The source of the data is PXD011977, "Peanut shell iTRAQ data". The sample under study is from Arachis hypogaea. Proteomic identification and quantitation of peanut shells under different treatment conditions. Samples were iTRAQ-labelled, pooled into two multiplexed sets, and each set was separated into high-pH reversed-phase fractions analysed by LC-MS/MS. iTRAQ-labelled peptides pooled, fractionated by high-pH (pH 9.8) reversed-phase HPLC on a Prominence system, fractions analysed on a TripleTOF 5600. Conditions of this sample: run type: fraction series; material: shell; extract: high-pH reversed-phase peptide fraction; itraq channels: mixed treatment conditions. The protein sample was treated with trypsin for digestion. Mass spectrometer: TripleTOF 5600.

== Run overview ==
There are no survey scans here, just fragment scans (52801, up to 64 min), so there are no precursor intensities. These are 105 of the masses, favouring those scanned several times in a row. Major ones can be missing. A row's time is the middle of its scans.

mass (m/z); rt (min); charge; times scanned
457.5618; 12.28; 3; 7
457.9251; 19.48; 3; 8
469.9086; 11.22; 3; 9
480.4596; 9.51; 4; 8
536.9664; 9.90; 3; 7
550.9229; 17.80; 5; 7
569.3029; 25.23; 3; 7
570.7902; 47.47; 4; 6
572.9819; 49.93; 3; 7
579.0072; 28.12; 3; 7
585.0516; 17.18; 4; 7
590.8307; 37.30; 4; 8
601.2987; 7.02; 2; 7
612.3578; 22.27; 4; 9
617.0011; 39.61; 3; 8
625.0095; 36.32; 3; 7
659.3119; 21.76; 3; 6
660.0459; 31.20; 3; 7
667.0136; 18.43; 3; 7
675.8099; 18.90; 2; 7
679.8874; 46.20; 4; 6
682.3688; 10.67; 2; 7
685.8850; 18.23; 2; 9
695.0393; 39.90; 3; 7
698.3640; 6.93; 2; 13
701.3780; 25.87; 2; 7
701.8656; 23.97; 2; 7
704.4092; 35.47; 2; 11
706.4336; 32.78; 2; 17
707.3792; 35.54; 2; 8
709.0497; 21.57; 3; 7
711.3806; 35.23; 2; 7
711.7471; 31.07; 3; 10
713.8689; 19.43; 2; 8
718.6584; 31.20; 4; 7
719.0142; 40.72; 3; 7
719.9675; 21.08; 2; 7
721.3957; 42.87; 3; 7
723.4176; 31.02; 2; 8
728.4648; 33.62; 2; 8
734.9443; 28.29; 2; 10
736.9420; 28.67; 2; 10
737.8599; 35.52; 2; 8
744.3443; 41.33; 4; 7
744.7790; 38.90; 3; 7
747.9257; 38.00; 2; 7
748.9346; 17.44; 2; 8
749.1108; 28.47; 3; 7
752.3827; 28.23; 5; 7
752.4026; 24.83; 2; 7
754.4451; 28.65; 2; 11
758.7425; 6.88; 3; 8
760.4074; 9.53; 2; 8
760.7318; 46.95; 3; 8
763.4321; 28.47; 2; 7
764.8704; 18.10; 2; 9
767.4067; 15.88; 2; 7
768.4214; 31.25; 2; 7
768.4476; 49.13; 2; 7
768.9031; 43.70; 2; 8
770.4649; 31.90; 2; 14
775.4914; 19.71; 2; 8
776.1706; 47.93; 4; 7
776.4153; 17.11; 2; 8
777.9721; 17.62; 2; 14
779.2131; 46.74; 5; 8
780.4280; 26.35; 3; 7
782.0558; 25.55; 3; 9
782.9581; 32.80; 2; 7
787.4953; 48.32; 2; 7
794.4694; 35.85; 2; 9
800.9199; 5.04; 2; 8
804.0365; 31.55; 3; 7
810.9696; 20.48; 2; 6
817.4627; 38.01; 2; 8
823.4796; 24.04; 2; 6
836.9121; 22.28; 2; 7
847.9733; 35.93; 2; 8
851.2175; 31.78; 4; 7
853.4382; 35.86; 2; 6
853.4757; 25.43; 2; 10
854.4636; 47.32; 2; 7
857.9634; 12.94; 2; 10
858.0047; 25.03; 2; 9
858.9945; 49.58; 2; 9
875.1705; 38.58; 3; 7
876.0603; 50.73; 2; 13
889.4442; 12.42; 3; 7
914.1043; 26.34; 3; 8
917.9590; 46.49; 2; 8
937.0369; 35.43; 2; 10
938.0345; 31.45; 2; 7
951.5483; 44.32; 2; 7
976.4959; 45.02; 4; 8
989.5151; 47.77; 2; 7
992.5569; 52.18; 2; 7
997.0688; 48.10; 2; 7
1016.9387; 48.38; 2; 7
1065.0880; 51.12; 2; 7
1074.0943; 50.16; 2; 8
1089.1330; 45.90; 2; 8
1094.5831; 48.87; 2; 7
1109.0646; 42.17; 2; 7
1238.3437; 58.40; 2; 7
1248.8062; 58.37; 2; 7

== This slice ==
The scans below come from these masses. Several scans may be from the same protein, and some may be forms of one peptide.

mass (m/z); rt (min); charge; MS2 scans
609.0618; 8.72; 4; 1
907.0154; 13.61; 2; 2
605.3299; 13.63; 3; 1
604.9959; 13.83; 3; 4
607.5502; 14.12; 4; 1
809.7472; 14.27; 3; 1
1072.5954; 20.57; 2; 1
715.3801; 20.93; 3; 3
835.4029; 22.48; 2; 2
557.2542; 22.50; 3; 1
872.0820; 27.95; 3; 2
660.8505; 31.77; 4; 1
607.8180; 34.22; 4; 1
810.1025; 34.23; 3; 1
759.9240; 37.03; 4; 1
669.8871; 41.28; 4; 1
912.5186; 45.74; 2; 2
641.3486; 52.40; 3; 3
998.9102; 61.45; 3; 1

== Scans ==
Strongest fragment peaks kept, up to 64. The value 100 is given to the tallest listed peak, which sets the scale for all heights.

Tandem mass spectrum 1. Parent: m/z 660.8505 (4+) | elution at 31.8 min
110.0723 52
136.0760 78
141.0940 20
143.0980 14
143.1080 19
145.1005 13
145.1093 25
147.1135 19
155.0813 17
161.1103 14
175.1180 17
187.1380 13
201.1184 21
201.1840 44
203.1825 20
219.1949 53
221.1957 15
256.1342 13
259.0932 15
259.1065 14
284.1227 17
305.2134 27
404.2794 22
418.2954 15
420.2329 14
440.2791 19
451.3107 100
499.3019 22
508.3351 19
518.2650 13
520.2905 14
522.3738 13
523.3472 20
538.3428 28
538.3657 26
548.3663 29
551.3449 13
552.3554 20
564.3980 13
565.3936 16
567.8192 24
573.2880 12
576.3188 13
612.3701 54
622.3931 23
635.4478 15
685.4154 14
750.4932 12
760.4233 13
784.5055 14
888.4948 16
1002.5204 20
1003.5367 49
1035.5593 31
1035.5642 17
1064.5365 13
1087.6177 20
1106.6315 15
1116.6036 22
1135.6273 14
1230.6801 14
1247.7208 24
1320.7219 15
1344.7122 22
Assignment: [+304.2054]-HGLPPGDGVLYYPGEVFSK[+304.2054] (prob. 0.99)
Protein: Uncharacterized protein (Ahy_A07g034437, A0A445CBU8)
Fragment annotation: y1 451.3107, y2 538.3428, y3 685.4154, y4 784.5055, y8 1230.6801, b2 499.3019, b3 612.3701, b8 1035.5593, b9++ 567.8192, b10 1247.7208, b9-H2O 1116.6036, parent++ 1320.7219, imm H 110.0723, imm Y 136.0760, cleaved tag 305.2134

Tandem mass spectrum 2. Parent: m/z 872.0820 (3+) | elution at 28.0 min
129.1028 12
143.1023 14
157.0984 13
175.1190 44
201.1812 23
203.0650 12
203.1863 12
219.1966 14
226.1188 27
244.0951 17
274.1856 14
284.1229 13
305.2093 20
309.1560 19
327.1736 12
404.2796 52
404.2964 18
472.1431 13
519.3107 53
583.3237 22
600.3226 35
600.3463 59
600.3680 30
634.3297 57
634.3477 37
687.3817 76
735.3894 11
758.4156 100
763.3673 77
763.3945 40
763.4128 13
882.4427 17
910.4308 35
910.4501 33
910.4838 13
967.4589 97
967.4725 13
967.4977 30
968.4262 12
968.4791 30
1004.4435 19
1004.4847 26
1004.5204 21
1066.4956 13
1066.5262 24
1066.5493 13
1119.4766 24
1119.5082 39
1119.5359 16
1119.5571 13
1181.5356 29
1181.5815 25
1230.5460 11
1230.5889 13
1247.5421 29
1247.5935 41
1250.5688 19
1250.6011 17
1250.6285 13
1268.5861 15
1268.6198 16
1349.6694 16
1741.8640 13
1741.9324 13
Assignment: [+304.2054]-VDDEFGVDSVQDMDASPQTVR (prob. 0.99)
Protein: GB1/RHD3-type G domain-containing protein (Ahy_A03g011504, A0A445DQX3)
Fragment annotation: y1 175.1190, y2 274.1856, y5 600.3463, y6 687.3817, y7 758.4156, y9 1004.4847, y10 1119.5082, b1 404.2796, b2 519.3107, b3 634.3297, b4 763.3673, b5 910.4501, b6 967.4725, b7 1066.5262, b8 1181.5815, b9 1268.5861, y5-NH3 583.3237, y11-NH3 1230.5460, b9-H2O 1250.5688, b10-H2O 1349.6694, int. GV-CO 129.1028, int. GV 157.0984, int. DS 203.0650, int. PQ 226.1188, int. QD 244.0951

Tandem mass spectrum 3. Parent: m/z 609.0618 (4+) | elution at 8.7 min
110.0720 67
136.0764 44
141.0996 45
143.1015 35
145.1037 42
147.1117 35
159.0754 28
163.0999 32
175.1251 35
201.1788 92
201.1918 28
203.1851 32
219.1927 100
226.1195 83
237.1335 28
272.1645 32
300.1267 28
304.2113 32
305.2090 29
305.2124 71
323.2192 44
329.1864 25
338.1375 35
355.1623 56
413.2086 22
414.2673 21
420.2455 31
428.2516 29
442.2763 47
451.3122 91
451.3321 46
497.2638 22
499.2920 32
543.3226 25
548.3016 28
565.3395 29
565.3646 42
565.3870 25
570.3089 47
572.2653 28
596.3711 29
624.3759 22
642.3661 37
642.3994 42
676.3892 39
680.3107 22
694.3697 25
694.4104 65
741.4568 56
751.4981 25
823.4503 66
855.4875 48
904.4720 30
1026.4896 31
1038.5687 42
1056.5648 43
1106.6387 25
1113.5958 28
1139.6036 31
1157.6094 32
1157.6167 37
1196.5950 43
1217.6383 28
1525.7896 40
Assignment: [+304.2054]-HTVVNSNTPQEVEENK[+304.2054] (prob. 0.99)
Protein: Transmembrane 9 superfamily member (Ahy_B10g104621, A0A444X5Y2)
Fragment annotation: y1 451.3122, y2 565.3646, y3 694.4104, y4 823.4503, b1 442.2763, b2 543.3226, b2++ 272.1645, b3 642.3994, b4 741.4568, b5 855.4875, b5++ 428.2516, b7 1056.5648, b8 1157.6167, y3-H2O 676.3892, b3-H2O 624.3759, b7-H2O 1038.5687, b8-H2O 1139.6036, b8-H2O++ 570.3089, int. PQE 355.1623, imm H 110.0720, cleaved tag 305.2124

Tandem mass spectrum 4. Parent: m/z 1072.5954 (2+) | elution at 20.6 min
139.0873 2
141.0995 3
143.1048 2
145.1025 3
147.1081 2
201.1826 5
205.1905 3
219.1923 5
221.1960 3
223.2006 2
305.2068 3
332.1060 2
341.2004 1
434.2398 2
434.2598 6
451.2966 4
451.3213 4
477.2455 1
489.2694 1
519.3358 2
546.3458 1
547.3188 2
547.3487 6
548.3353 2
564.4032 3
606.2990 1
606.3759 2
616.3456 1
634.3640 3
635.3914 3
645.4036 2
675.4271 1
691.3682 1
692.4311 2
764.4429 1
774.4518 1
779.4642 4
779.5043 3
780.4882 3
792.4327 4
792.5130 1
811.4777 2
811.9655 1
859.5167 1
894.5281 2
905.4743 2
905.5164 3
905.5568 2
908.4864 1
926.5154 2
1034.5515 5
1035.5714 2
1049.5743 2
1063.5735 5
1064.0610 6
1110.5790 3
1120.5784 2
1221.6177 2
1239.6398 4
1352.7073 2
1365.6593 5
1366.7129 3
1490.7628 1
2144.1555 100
Assignment: [+304.2054]-ELSGTLESEDSQLK[+304.2054] (prob. 0.99)
Protein: DUF4057 domain-containing protein (Ahy_A07g033531, A0A445C9H3)
Fragment annotation: y1 451.3213, y2 564.4032, y4 779.5043, y5 894.5281, y7 1110.5790, y8 1239.6398, y9 1352.7073, b1 434.2598, b2 547.3487, b3 634.3640, b5 792.4327, b6 905.5164, b7 1034.5515, b10 1365.6593, y3-NH3 675.4271, y8-H2O 1221.6177, a2 519.3358, a3 606.3759, a5 764.4429, parent-H2O++ 1063.5735, parent-NH3++ 1064.0610, parent 2144.1555, int. SED 332.1060

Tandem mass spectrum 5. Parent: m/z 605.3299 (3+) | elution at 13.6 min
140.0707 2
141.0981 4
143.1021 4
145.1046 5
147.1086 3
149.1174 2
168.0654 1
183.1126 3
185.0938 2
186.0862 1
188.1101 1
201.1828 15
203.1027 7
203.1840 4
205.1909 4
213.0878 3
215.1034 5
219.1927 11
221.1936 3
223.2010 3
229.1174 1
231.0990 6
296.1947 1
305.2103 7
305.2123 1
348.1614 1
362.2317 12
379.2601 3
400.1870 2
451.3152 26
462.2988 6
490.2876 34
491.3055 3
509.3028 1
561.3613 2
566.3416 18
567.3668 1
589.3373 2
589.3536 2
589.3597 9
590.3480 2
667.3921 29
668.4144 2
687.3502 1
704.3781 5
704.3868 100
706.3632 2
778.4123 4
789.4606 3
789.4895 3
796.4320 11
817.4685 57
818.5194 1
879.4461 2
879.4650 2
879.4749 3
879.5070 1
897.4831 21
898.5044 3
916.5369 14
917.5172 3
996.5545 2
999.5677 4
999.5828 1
Assignment: [+304.2054]-GQVDLVTETDK[+304.2054] at M+1 (prob. 0.90)
Protein: inositol-phosphate phosphatase (Ahy_A04g021090, A0A445DJC2)
Fragment annotation: y1 451.3152, y2 566.3416, y3 667.3921, y4 796.4320, y5 897.4831, y6 996.5545, b1 362.2317, b2 490.2876, b3 589.3597, b4 704.3868, b5 817.4685, b6 916.5369, y4-H2O 778.4123, y5-H2O 879.4749, b4-NH3 687.3502, b7-H2O 999.5828, a2 462.2988, a3 561.3613, int. VD 215.1034, int. DL 229.1174, cleaved tag 305.2123

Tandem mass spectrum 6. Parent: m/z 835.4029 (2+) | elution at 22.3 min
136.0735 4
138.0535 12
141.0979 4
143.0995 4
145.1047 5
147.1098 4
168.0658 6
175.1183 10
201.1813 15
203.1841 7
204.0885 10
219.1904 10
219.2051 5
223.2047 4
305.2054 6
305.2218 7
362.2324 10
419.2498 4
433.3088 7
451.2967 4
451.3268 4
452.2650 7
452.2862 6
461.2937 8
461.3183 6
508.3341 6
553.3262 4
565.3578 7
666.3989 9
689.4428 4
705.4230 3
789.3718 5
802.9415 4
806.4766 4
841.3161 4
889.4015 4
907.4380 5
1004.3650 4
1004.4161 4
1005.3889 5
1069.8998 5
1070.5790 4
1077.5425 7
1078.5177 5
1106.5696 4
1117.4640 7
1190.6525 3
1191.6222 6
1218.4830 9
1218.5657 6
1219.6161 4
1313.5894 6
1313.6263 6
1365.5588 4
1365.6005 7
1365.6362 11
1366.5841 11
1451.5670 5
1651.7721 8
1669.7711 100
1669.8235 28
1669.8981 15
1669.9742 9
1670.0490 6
Assignment: [+304.2054]-FTIYNYC[+57.0215]NDR (prob. 0.90)
Protein: Xyloglucan endotransglucosylase/hydrolase (Ahy_B06g084386, A0A444YRT1)
Fragment annotation: y1 175.1183, y6 841.3161, y7 1004.3650, y8 1117.4640, b1 452.2862, b2 553.3262, b3 666.3989, b6 1106.5696, imm Y 136.0735

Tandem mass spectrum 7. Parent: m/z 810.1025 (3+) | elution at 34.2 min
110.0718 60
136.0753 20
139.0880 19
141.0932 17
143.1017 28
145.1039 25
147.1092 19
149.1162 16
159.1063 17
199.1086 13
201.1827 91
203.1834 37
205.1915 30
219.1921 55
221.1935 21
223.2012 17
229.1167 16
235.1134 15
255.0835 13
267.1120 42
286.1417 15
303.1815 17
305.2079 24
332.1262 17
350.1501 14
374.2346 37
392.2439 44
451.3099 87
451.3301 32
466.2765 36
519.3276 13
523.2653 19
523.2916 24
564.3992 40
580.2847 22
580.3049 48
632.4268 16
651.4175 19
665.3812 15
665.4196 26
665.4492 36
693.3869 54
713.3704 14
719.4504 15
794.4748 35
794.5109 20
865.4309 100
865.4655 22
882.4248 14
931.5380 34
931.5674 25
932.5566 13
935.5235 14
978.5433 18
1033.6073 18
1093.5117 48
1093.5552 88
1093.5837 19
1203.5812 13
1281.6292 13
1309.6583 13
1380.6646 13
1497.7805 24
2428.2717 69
Assignment: [+304.2054]-SMGLGDLDFSAVHETLK[+304.2054] (prob. 0.99)
Protein: Glyoxylate/succinic semialdehyde reductase (Ahy_A02g009788, A0A445EID0)
Fragment annotation: y1 451.3099, y2 564.3992, y3 665.4492, y4 794.4748, y5 931.5380, y5++ 466.2765, b1 392.2439, b2 523.2916, b3 580.3049, b4 693.3869, b6 865.4309, b8 1093.5552, b12 1497.7805, b14++ 882.4248, b10-H2O 1309.6583, b11-H2O 1380.6646, parent 2428.2717, imm H 110.0718

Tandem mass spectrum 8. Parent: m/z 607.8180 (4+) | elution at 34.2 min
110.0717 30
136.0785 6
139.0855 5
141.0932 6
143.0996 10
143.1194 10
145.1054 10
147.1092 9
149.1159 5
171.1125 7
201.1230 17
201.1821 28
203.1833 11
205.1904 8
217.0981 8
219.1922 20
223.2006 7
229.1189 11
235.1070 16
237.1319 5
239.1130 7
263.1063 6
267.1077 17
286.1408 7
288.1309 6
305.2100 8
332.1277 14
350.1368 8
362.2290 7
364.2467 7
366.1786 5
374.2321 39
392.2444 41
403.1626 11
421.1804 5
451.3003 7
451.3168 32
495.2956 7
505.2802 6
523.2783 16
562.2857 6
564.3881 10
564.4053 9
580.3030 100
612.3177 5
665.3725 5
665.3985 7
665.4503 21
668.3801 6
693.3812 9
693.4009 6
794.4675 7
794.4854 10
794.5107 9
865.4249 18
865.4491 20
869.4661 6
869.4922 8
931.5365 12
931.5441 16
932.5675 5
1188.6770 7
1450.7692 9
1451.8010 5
Same neutral mass as scan 7, in a different charge state and at about the same time. Recurring here: that scan's b3, b4, b6, y1, y2, y3, y4 and y5.
Assignment: [+304.2054]-SMGLGDLDFSAVHETLK[+304.2054] (prob. 0.99)
Protein: Glyoxylate/succinic semialdehyde reductase (Ahy_A02g009788, A0A445EID0)
Fragment annotation: y1 451.3168, y2 564.4053, y3 665.4503, y4 794.4854, y5 931.5441, y8 1188.6770, y9++ 668.3801, y10 1450.7692, b1 392.2444, b2 523.2783, b3 580.3030, b4 693.3812, b6 865.4491, b2-H2O 505.2802, b3-H2O 562.2857, a1 364.2467, a2 495.2956, int. GL 171.1125, int. DL-CO 201.1230, int. DL 229.1189, int. FS 235.1070, int. VH 237.1319, int. HE-CO 239.1130, int. HE 267.1077, imm H 110.0717, cleaved tag 305.2100

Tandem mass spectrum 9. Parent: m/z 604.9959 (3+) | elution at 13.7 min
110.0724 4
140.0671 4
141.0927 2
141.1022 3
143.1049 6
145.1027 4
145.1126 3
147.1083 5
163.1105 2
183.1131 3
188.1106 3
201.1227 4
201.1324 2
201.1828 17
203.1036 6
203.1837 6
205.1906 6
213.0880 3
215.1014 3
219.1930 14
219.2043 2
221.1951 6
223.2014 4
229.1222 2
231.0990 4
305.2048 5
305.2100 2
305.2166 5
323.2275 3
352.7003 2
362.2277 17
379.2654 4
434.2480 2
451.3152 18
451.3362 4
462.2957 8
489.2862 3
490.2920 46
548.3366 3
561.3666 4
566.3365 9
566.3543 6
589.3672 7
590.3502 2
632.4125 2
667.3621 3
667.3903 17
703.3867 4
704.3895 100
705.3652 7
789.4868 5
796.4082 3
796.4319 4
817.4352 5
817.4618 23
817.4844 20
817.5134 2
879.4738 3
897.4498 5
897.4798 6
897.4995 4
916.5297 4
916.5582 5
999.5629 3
Assignment: [+304.2054]-GQVDLVTETDK[+304.2054] (prob. 0.99)
Protein: inositol-phosphate phosphatase (Ahy_A04g021090, A0A445DJC2)
Fragment annotation: y1 451.3152, y2 566.3365, y3 667.3903, y4 796.4319, y5 897.4798, b1 362.2277, b2 490.2920, b3 589.3672, b4 704.3895, b5 817.4618, b6 916.5297, y2-H2O 548.3366, y5-H2O 879.4738, b7-H2O 999.5629, a2 462.2957, a3 561.3666, int. VT-H2O 183.1131, int. VT 201.1227, int. VD 215.1014, cleaved tag 305.2100

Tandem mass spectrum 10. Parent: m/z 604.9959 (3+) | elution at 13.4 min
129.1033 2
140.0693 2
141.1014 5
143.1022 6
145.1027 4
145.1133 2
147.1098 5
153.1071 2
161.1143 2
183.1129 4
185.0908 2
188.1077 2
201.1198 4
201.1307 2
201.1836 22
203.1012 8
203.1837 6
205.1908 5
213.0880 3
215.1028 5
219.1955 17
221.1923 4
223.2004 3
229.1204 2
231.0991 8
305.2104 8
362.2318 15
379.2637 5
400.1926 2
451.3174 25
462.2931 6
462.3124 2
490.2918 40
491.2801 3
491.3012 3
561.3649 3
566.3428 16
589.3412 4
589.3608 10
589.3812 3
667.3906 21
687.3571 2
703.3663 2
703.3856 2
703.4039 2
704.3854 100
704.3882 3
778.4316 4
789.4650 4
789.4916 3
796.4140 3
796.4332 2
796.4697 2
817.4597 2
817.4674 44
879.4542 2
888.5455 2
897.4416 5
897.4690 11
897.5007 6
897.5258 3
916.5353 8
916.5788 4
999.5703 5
Same precursor as scan 9 and at about the same time. Recurring here: that scan's b4, b5, b6, y1, y2, y3, y4 and y5.
Assignment: [+304.2054]-GQVDLVTETDK[+304.2054] (prob. 0.99)
Protein: inositol-phosphate phosphatase (Ahy_A04g021090, A0A445DJC2)
Fragment annotation: y1 451.3174, y2 566.3428, y3 667.3906, y4 796.4332, y5 897.4690, b1 362.2318, b2 490.2918, b3 589.3608, b4 704.3882, b5 817.4674, b6 916.5353, y4-H2O 778.4316, b4-NH3 687.3571, b7-H2O 999.5703, a2 462.2931, a3 561.3649, a6 888.5455, int. TE-CO 203.1012, int. TE-H2O 213.0880, int. VD 215.1028, int. TE 231.0991, cleaved tag 305.2104

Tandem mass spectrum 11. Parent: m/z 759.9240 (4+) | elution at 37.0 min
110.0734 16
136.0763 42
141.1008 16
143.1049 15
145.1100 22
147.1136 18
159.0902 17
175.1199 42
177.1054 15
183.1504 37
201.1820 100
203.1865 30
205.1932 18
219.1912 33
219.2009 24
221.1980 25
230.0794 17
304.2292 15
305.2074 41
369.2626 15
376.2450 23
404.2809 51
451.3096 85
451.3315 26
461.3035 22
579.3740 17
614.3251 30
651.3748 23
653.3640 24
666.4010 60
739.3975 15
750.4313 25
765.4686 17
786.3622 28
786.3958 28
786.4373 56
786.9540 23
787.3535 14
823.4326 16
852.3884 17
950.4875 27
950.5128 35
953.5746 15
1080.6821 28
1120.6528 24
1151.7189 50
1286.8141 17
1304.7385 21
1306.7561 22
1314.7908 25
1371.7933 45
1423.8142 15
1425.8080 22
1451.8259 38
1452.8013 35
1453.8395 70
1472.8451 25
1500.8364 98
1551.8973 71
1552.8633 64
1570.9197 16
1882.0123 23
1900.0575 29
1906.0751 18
Assignment: [+304.2054]-K[+304.2054]TIEAYGEAVNDLATSVSQK[+304.2054] (prob. 0.99)
Protein: 2-oxoglutarate-dependent dioxygenase DAO (Ahy_A02g007594, A0A445ECP4)
Fragment annotation: y1 451.3096, y2 579.3740, y3 666.4010, y4 765.4686, y6 953.5746, b1++ 369.2626, b4 1080.6821, b5 1151.7189, b6 1314.7908, b7 1371.7933, b8 1500.8364, b9++ 786.4373, b12 1900.0575, b12++ 950.5128, y8-NH3 1120.6528, b12-H2O 1882.0123, a8 1472.8451, imm Y 136.0763

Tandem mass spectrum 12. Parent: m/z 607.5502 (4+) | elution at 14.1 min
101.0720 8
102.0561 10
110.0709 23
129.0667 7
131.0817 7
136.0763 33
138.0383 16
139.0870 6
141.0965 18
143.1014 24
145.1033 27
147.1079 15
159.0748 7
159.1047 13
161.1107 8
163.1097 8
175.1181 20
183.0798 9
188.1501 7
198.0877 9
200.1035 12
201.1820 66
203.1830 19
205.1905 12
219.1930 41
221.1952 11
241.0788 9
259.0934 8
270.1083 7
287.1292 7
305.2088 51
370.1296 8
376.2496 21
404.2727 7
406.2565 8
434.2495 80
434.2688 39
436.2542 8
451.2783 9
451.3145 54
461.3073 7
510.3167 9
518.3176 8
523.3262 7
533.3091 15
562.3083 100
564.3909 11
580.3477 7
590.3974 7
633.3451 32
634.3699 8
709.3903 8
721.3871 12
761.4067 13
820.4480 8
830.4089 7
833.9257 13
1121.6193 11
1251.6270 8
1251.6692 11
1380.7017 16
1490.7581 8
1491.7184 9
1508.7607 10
Assignment: [+304.2054]-EQAQSAQEEAEEWK[+304.2054]R (prob. 0.99)
Protein: GB1/RHD3-type G domain-containing protein (Ahy_A03g011504, A0A445DQX3)
Fragment annotation: y1 175.1181, y7 1251.6692, y8 1380.7017, y9 1508.7607, y11++ 833.9257, b1 434.2495, b2 562.3083, b3 633.3451, b4 761.4067, y2-NH3 590.3974, y9-H2O 1490.7581, y9-NH3 1491.7184, a1 406.2565, imm Q 101.0720, imm E 102.0561, cleaved tag 305.2088

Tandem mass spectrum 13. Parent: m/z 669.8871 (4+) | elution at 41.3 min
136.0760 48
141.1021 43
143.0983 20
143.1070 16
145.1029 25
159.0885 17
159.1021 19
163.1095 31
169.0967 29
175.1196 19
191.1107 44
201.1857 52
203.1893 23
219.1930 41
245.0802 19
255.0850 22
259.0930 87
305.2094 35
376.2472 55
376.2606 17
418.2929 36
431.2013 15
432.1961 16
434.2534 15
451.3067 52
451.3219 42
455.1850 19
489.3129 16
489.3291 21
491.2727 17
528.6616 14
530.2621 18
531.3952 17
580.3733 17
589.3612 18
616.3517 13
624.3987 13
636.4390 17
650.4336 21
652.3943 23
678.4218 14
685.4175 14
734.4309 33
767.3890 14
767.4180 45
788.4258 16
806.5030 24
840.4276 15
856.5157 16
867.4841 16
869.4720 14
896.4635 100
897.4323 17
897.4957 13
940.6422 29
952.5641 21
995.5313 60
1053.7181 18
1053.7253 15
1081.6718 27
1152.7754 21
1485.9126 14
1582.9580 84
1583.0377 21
Assignment: [+304.2054]-ALYDEVVPAFDVLGK[+304.2054]K[+304.2054] (prob. 0.99)
Protein: Glyoxylate/succinic semialdehyde reductase (Ahy_A02g009788, A0A445EID0)
Fragment annotation: y1 451.3219, y3 940.6422, y4 1053.7253, y5 1152.7754, y8 1485.9126, y9 1582.9580, b1 376.2472, b2 489.3291, b3 652.3943, b4 767.4180, b5 896.4635, b6 995.5313, a3 624.3987, int. PAFDV 530.2621, imm Y 136.0760, cleaved tag 305.2094

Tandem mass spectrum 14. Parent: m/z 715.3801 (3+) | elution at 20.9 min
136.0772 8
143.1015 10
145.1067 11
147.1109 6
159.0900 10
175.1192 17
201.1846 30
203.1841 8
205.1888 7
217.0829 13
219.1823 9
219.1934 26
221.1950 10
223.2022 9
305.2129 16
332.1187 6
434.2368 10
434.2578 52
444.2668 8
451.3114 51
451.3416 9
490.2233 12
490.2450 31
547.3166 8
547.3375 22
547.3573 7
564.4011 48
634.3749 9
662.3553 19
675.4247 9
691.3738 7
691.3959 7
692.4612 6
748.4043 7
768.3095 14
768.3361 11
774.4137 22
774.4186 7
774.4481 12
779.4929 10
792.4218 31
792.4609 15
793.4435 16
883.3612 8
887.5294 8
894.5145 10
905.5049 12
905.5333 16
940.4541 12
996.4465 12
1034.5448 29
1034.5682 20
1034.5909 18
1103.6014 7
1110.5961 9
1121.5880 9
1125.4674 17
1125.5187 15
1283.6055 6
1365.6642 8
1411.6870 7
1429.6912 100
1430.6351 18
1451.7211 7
The same neutral mass as scan 4, at another charge and at about the same time. Shared peaks include that scan's b6, b7, b10, y1, y2, y4, y5 and y7.
Assignment: [+304.2054]-ELSGTLESEDSQLK[+304.2054] (prob. 0.99)
Protein: DUF4057 domain-containing protein (Ahy_A07g033531, A0A445C9H3)
Fragment annotation: y1 451.3114, y2 564.4011, y3 692.4612, y4 779.4929, y5 894.5145, y7 1110.5961, b1 434.2578, b2 547.3375, b3 634.3749, b4 691.3959, b6 905.5333, b7 1034.5682, b8 1121.5880, b10 1365.6642, y3-NH3 675.4247, b5-H2O 774.4186, b6-H2O 887.5294, b8-H2O 1103.6014, cleaved tag 305.2129

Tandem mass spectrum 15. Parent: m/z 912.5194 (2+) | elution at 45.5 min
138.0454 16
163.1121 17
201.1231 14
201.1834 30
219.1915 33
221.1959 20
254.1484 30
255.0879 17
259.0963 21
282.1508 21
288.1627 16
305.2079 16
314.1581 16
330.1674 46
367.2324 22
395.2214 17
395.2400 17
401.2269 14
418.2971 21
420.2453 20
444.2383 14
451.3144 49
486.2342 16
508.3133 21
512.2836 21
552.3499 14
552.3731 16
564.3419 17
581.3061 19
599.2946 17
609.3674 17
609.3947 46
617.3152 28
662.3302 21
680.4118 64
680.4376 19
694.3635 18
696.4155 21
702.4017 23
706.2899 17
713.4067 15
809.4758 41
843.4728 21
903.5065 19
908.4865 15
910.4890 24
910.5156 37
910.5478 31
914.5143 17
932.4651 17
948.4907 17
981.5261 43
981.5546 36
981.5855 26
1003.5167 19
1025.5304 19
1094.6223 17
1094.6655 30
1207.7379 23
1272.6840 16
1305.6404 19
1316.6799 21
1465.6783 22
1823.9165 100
Assignment: TDLISSLLATEAGTK[+304.2054] (prob. 0.99)
Protein: inositol-phosphate phosphatase (Ahy_A04g021090, A0A445DJC2)
Fragment annotation: y1 451.3144, y2 552.3731, y3 609.3947, y4 680.4118, y5 809.4758, y6 910.5156, y7 981.5546, y8 1094.6223, y9 1207.7379, b3 330.1674, b6 617.3152, b8 843.4728, b9 914.5143, b13 1272.6840, b6-H2O 599.2946, parent-H2O++ 903.5065

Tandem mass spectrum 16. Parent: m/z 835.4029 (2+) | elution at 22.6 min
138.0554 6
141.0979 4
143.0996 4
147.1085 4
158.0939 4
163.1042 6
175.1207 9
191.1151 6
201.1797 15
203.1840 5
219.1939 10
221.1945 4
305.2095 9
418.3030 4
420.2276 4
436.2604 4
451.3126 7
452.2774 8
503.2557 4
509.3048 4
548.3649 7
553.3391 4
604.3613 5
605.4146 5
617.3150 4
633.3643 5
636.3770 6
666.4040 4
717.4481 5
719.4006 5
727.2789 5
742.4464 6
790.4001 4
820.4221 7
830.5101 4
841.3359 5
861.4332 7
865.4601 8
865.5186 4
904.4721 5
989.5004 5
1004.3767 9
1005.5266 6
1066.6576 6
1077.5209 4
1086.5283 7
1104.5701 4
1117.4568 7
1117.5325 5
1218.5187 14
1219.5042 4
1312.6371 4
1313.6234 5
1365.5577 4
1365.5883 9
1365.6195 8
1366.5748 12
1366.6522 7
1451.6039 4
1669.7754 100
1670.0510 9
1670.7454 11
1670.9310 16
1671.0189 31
The same precursor as scan 6 and at about the same time. Recurring here: scan 6's b1, b2, b3, y1, y6, y7 and y8.
Assignment: [+304.2054]-FTIYNYC[+57.0215]NDR (prob. 0.90)
Protein: Xyloglucan endotransglucosylase/hydrolase (Ahy_B06g084386, A0A444YRT1)
Fragment annotation: y1 175.1207, y5 727.2789, y6 841.3359, y7 1004.3767, y8 1117.4568, y9 1218.5187, b1 452.2774, b2 553.3391, b3 666.4040, y1-NH3 158.0939, parent 1669.7754, cleaved tag 305.2095

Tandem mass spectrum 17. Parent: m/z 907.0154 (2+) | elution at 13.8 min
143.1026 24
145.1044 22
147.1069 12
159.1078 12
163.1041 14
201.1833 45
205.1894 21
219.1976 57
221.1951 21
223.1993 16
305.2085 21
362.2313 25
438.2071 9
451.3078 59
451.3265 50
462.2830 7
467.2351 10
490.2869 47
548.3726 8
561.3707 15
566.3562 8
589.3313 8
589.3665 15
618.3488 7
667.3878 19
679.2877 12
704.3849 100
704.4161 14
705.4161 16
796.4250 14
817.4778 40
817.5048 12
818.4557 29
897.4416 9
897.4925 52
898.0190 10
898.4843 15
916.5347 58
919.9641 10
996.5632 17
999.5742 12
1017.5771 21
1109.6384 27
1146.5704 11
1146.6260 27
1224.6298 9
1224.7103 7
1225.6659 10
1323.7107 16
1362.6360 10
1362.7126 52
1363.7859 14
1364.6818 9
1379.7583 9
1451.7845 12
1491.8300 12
Same neutral mass as scan 9, at another charge and at about the same time. Recurring here: that scan's b3, b4, b5, b6, y1, y3, y4 and y5.
Assignment: [+304.2054]-GQVDLVTETDK[+304.2054] (prob. 0.99)
Protein: inositol-phosphate phosphatase (Ahy_A04g021090, A0A445DJC2)
Fragment annotation: y1 451.3265, y2 566.3562, y3 667.3878, y4 796.4250, y5 897.4925, y6 996.5632, y7 1109.6384, y9 1323.7107, y10 1451.7845, b1 362.2313, b2 490.2869, b3 589.3665, b4 704.3849, b5 817.4778, b6 916.5347, b7 1017.5771, b8 1146.6260, b10 1362.7126, b7-H2O 999.5742, a3 561.3707, parent-H2O++ 898.0190, parent-NH3++ 898.4843

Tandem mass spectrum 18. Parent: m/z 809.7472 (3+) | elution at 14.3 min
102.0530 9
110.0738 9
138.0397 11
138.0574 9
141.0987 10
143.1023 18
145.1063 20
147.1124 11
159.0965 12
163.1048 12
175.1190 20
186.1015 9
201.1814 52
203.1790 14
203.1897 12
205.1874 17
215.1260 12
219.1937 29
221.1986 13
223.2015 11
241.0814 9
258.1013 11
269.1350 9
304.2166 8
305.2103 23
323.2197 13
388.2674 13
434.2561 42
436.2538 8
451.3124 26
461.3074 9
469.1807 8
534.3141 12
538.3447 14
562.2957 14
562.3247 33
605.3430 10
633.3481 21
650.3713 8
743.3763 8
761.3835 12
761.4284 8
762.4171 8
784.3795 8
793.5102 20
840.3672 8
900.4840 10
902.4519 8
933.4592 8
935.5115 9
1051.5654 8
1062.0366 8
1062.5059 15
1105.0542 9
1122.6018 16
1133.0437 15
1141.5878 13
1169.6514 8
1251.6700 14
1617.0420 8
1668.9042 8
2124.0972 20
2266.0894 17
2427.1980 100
Same neutral mass as scan 12, in a different charge state and at about the same time. Shared peaks include that scan's b1, b3, y1 and y7.
Assignment: [+304.2054]-EQAQSAQEEAEEWK[+304.2054]R (prob. 0.99)
Protein: GB1/RHD3-type G domain-containing protein (Ahy_A03g011504, A0A445DQX3)
Fragment annotation: y1 175.1190, y2++ 304.2166, y3 793.5102, y5 1051.5654, y6 1122.6018, y7 1251.6700, y13++ 933.4592, b1 434.2561, b2 562.3247, b3 633.3481, b6-NH3 902.4519, a2 534.3141, cleaved tag 305.2103

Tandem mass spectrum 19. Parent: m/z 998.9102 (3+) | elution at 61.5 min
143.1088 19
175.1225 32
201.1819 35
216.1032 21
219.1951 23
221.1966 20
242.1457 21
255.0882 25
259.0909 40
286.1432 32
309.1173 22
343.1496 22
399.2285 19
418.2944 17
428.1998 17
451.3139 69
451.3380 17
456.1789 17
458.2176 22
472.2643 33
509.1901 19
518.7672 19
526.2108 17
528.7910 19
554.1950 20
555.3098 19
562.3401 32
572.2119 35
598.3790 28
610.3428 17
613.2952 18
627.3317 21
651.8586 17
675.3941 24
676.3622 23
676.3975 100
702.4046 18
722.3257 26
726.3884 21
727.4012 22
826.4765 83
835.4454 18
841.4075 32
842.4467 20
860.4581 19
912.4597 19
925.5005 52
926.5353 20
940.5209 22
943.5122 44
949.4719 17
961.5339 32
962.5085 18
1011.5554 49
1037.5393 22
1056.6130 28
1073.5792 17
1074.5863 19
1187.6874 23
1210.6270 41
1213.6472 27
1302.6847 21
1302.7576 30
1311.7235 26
Assignment: [+304.2054]-SGLNPSTLLDVLDLGAIANPMFK[+304.2054] (prob. 0.90)
Protein: Glyoxylate/succinic semialdehyde reductase (Ahy_A02g009788, A0A445EID0)
Fragment annotation: y1 451.3139, y2 598.3790, y4 826.4765, y5 940.5209, y6 1011.5554, b3 562.3401, b4 676.3975, b7 961.5339, b9 1187.6874, b7-H2O 943.5122, b8-H2O 1056.6130, int. PSTLLD 627.3317

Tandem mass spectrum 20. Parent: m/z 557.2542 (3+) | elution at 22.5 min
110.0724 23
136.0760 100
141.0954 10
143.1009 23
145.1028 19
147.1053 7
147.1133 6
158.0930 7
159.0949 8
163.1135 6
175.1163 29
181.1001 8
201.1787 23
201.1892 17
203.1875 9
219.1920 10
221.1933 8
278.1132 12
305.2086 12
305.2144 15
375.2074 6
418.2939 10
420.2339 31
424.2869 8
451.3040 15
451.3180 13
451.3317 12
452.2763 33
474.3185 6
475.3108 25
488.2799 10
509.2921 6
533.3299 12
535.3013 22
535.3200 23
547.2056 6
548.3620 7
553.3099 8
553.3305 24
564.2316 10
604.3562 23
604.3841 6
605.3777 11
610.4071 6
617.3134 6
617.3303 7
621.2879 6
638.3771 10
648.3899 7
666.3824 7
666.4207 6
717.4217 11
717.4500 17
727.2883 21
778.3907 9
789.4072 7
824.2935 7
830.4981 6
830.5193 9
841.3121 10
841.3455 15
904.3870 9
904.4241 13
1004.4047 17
The same neutral mass as scan 6, in a different charge state and at about the same time. Recurring here: scan 6's b1, b2, y1 and y6.
Assignment: [+304.2054]-FTIYNYC[+57.0215]NDR (prob. 0.99)
Protein: Xyloglucan endotransglucosylase/hydrolase (Ahy_B06g084386, A0A444YRT1)
Fragment annotation: y1 175.1163, y5 727.2883, y6 841.3121, y7 1004.4047, b1 452.2763, b2 553.3305, b3 666.4207, y1-NH3 158.0930, y6-NH3 824.2935, b2-H2O 535.3200, b3-H2O 648.3899, a1 424.2869, imm Y 136.0760, cleaved tag 305.2144

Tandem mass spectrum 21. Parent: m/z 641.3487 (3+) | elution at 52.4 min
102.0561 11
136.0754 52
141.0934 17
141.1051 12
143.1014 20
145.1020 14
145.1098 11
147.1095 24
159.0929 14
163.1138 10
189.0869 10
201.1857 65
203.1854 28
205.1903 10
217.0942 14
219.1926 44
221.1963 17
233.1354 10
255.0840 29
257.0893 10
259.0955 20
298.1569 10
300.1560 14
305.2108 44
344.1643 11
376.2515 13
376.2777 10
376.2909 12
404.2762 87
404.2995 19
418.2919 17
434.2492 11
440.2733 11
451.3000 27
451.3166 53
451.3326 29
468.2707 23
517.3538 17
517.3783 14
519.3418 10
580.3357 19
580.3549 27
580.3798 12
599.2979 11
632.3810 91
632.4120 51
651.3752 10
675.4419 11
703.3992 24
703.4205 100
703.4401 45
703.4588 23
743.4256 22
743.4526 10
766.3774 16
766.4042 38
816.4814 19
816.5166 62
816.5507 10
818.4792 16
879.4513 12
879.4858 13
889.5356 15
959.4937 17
Assignment: [+304.2054]-VLDALFSEYEK[+304.2054] (prob. 0.99)
Protein: GB1/RHD3-type G domain-containing protein (Ahy_A03g011504, A0A445DQX3)
Fragment annotation: y1 451.3166, y2 580.3549, y3 743.4256, y5 959.4937, b1 404.2762, b2 517.3538, b3 632.3810, b4 703.4205, b5 816.5166, a1 376.2909, imm Y 136.0754, cleaved tag 305.2108

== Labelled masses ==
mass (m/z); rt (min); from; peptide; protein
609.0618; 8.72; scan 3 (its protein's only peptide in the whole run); [+304.2054]-HTVVNSNTPQEVEENK[+304.2054]; Transmembrane 9 superfamily member (A0A444X5Y2) (rests on one peptide)
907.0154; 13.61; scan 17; [+304.2054]-GQVDLVTETDK[+304.2054]; inositol-phosphate phosphatase (A0A445DJC2)
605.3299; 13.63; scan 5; [+304.2054]-GQVDLVTETDK[+304.2054] at M+1; inositol-phosphate phosphatase (A0A445DJC2)
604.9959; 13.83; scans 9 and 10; [+304.2054]-GQVDLVTETDK[+304.2054]; inositol-phosphate phosphatase (A0A445DJC2)
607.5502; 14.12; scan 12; [+304.2054]-EQAQSAQEEAEEWK[+304.2054]R; GB1/RHD3-type G domain-containing protein (A0A445DQX3)
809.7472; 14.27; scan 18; [+304.2054]-EQAQSAQEEAEEWK[+304.2054]R; GB1/RHD3-type G domain-containing protein (A0A445DQX3)
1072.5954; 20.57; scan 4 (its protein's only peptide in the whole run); [+304.2054]-ELSGTLESEDSQLK[+304.2054]; DUF4057 domain-containing protein (A0A445C9H3) (rests on one peptide)
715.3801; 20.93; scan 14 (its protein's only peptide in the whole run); [+304.2054]-ELSGTLESEDSQLK[+304.2054]; DUF4057 domain-containing protein (A0A445C9H3) (rests on one peptide)
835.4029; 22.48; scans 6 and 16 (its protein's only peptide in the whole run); [+304.2054]-FTIYNYC[+57.0215]NDR; Xyloglucan endotransglucosylase/hydrolase (A0A444YRT1) (rests on one peptide)
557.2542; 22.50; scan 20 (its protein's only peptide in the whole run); [+304.2054]-FTIYNYC[+57.0215]NDR; Xyloglucan endotransglucosylase/hydrolase (A0A444YRT1) (rests on one peptide)
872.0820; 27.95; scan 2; [+304.2054]-VDDEFGVDSVQDMDASPQTVR; GB1/RHD3-type G domain-containing protein (A0A445DQX3)
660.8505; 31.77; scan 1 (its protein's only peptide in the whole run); [+304.2054]-HGLPPGDGVLYYPGEVFSK[+304.2054]; Uncharacterized protein (A0A445CBU8) (rests on one peptide)
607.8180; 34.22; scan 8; [+304.2054]-SMGLGDLDFSAVHETLK[+304.2054]; Glyoxylate/succinic semialdehyde reductase (A0A445EID0)
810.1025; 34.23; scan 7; [+304.2054]-SMGLGDLDFSAVHETLK[+304.2054]; Glyoxylate/succinic semialdehyde reductase (A0A445EID0)
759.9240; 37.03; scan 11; [+304.2054]-K[+304.2054]TIEAYGEAVNDLATSVSQK[+304.2054]; 2-oxoglutarate-dependent dioxygenase DAO (A0A445ECP4)
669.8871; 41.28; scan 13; [+304.2054]-ALYDEVVPAFDVLGK[+304.2054]K[+304.2054]; Glyoxylate/succinic semialdehyde reductase (A0A445EID0)
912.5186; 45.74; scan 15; TDLISSLLATEAGTK[+304.2054]; inositol-phosphate phosphatase (A0A445DJC2)
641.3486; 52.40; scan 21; [+304.2054]-VLDALFSEYEK[+304.2054]; GB1/RHD3-type G domain-containing protein (A0A445DQX3)
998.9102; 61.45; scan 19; [+304.2054]-SGLNPSTLLDVLDLGAIANPMFK[+304.2054]; Glyoxylate/succinic semialdehyde reductase (A0A445EID0)

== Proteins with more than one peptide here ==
- Scans 2, 12, 18 and 21: 3 peptides of GB1/RHD3-type G domain-containing protein (Ahy_A03g011504, A0A445DQX3). These scans cover residues 461-471, 634-648 and 961-981 of its 1060 residues.
- Scans 5, 9, 10, 15 and 17: 2 peptides of inositol-phosphate phosphatase (Ahy_A04g021090, A0A445DJC2). These scans cover residues 443-453 and 557-571 of its 674 residues.
- Scans 7, 8, 13 and 19: 3 peptides of Glyoxylate/succinic semialdehyde reductase (Ahy_A02g009788, A0A445EID0). These scans cover residues 141-156, 194-216 and 269-285 of its 291 residues.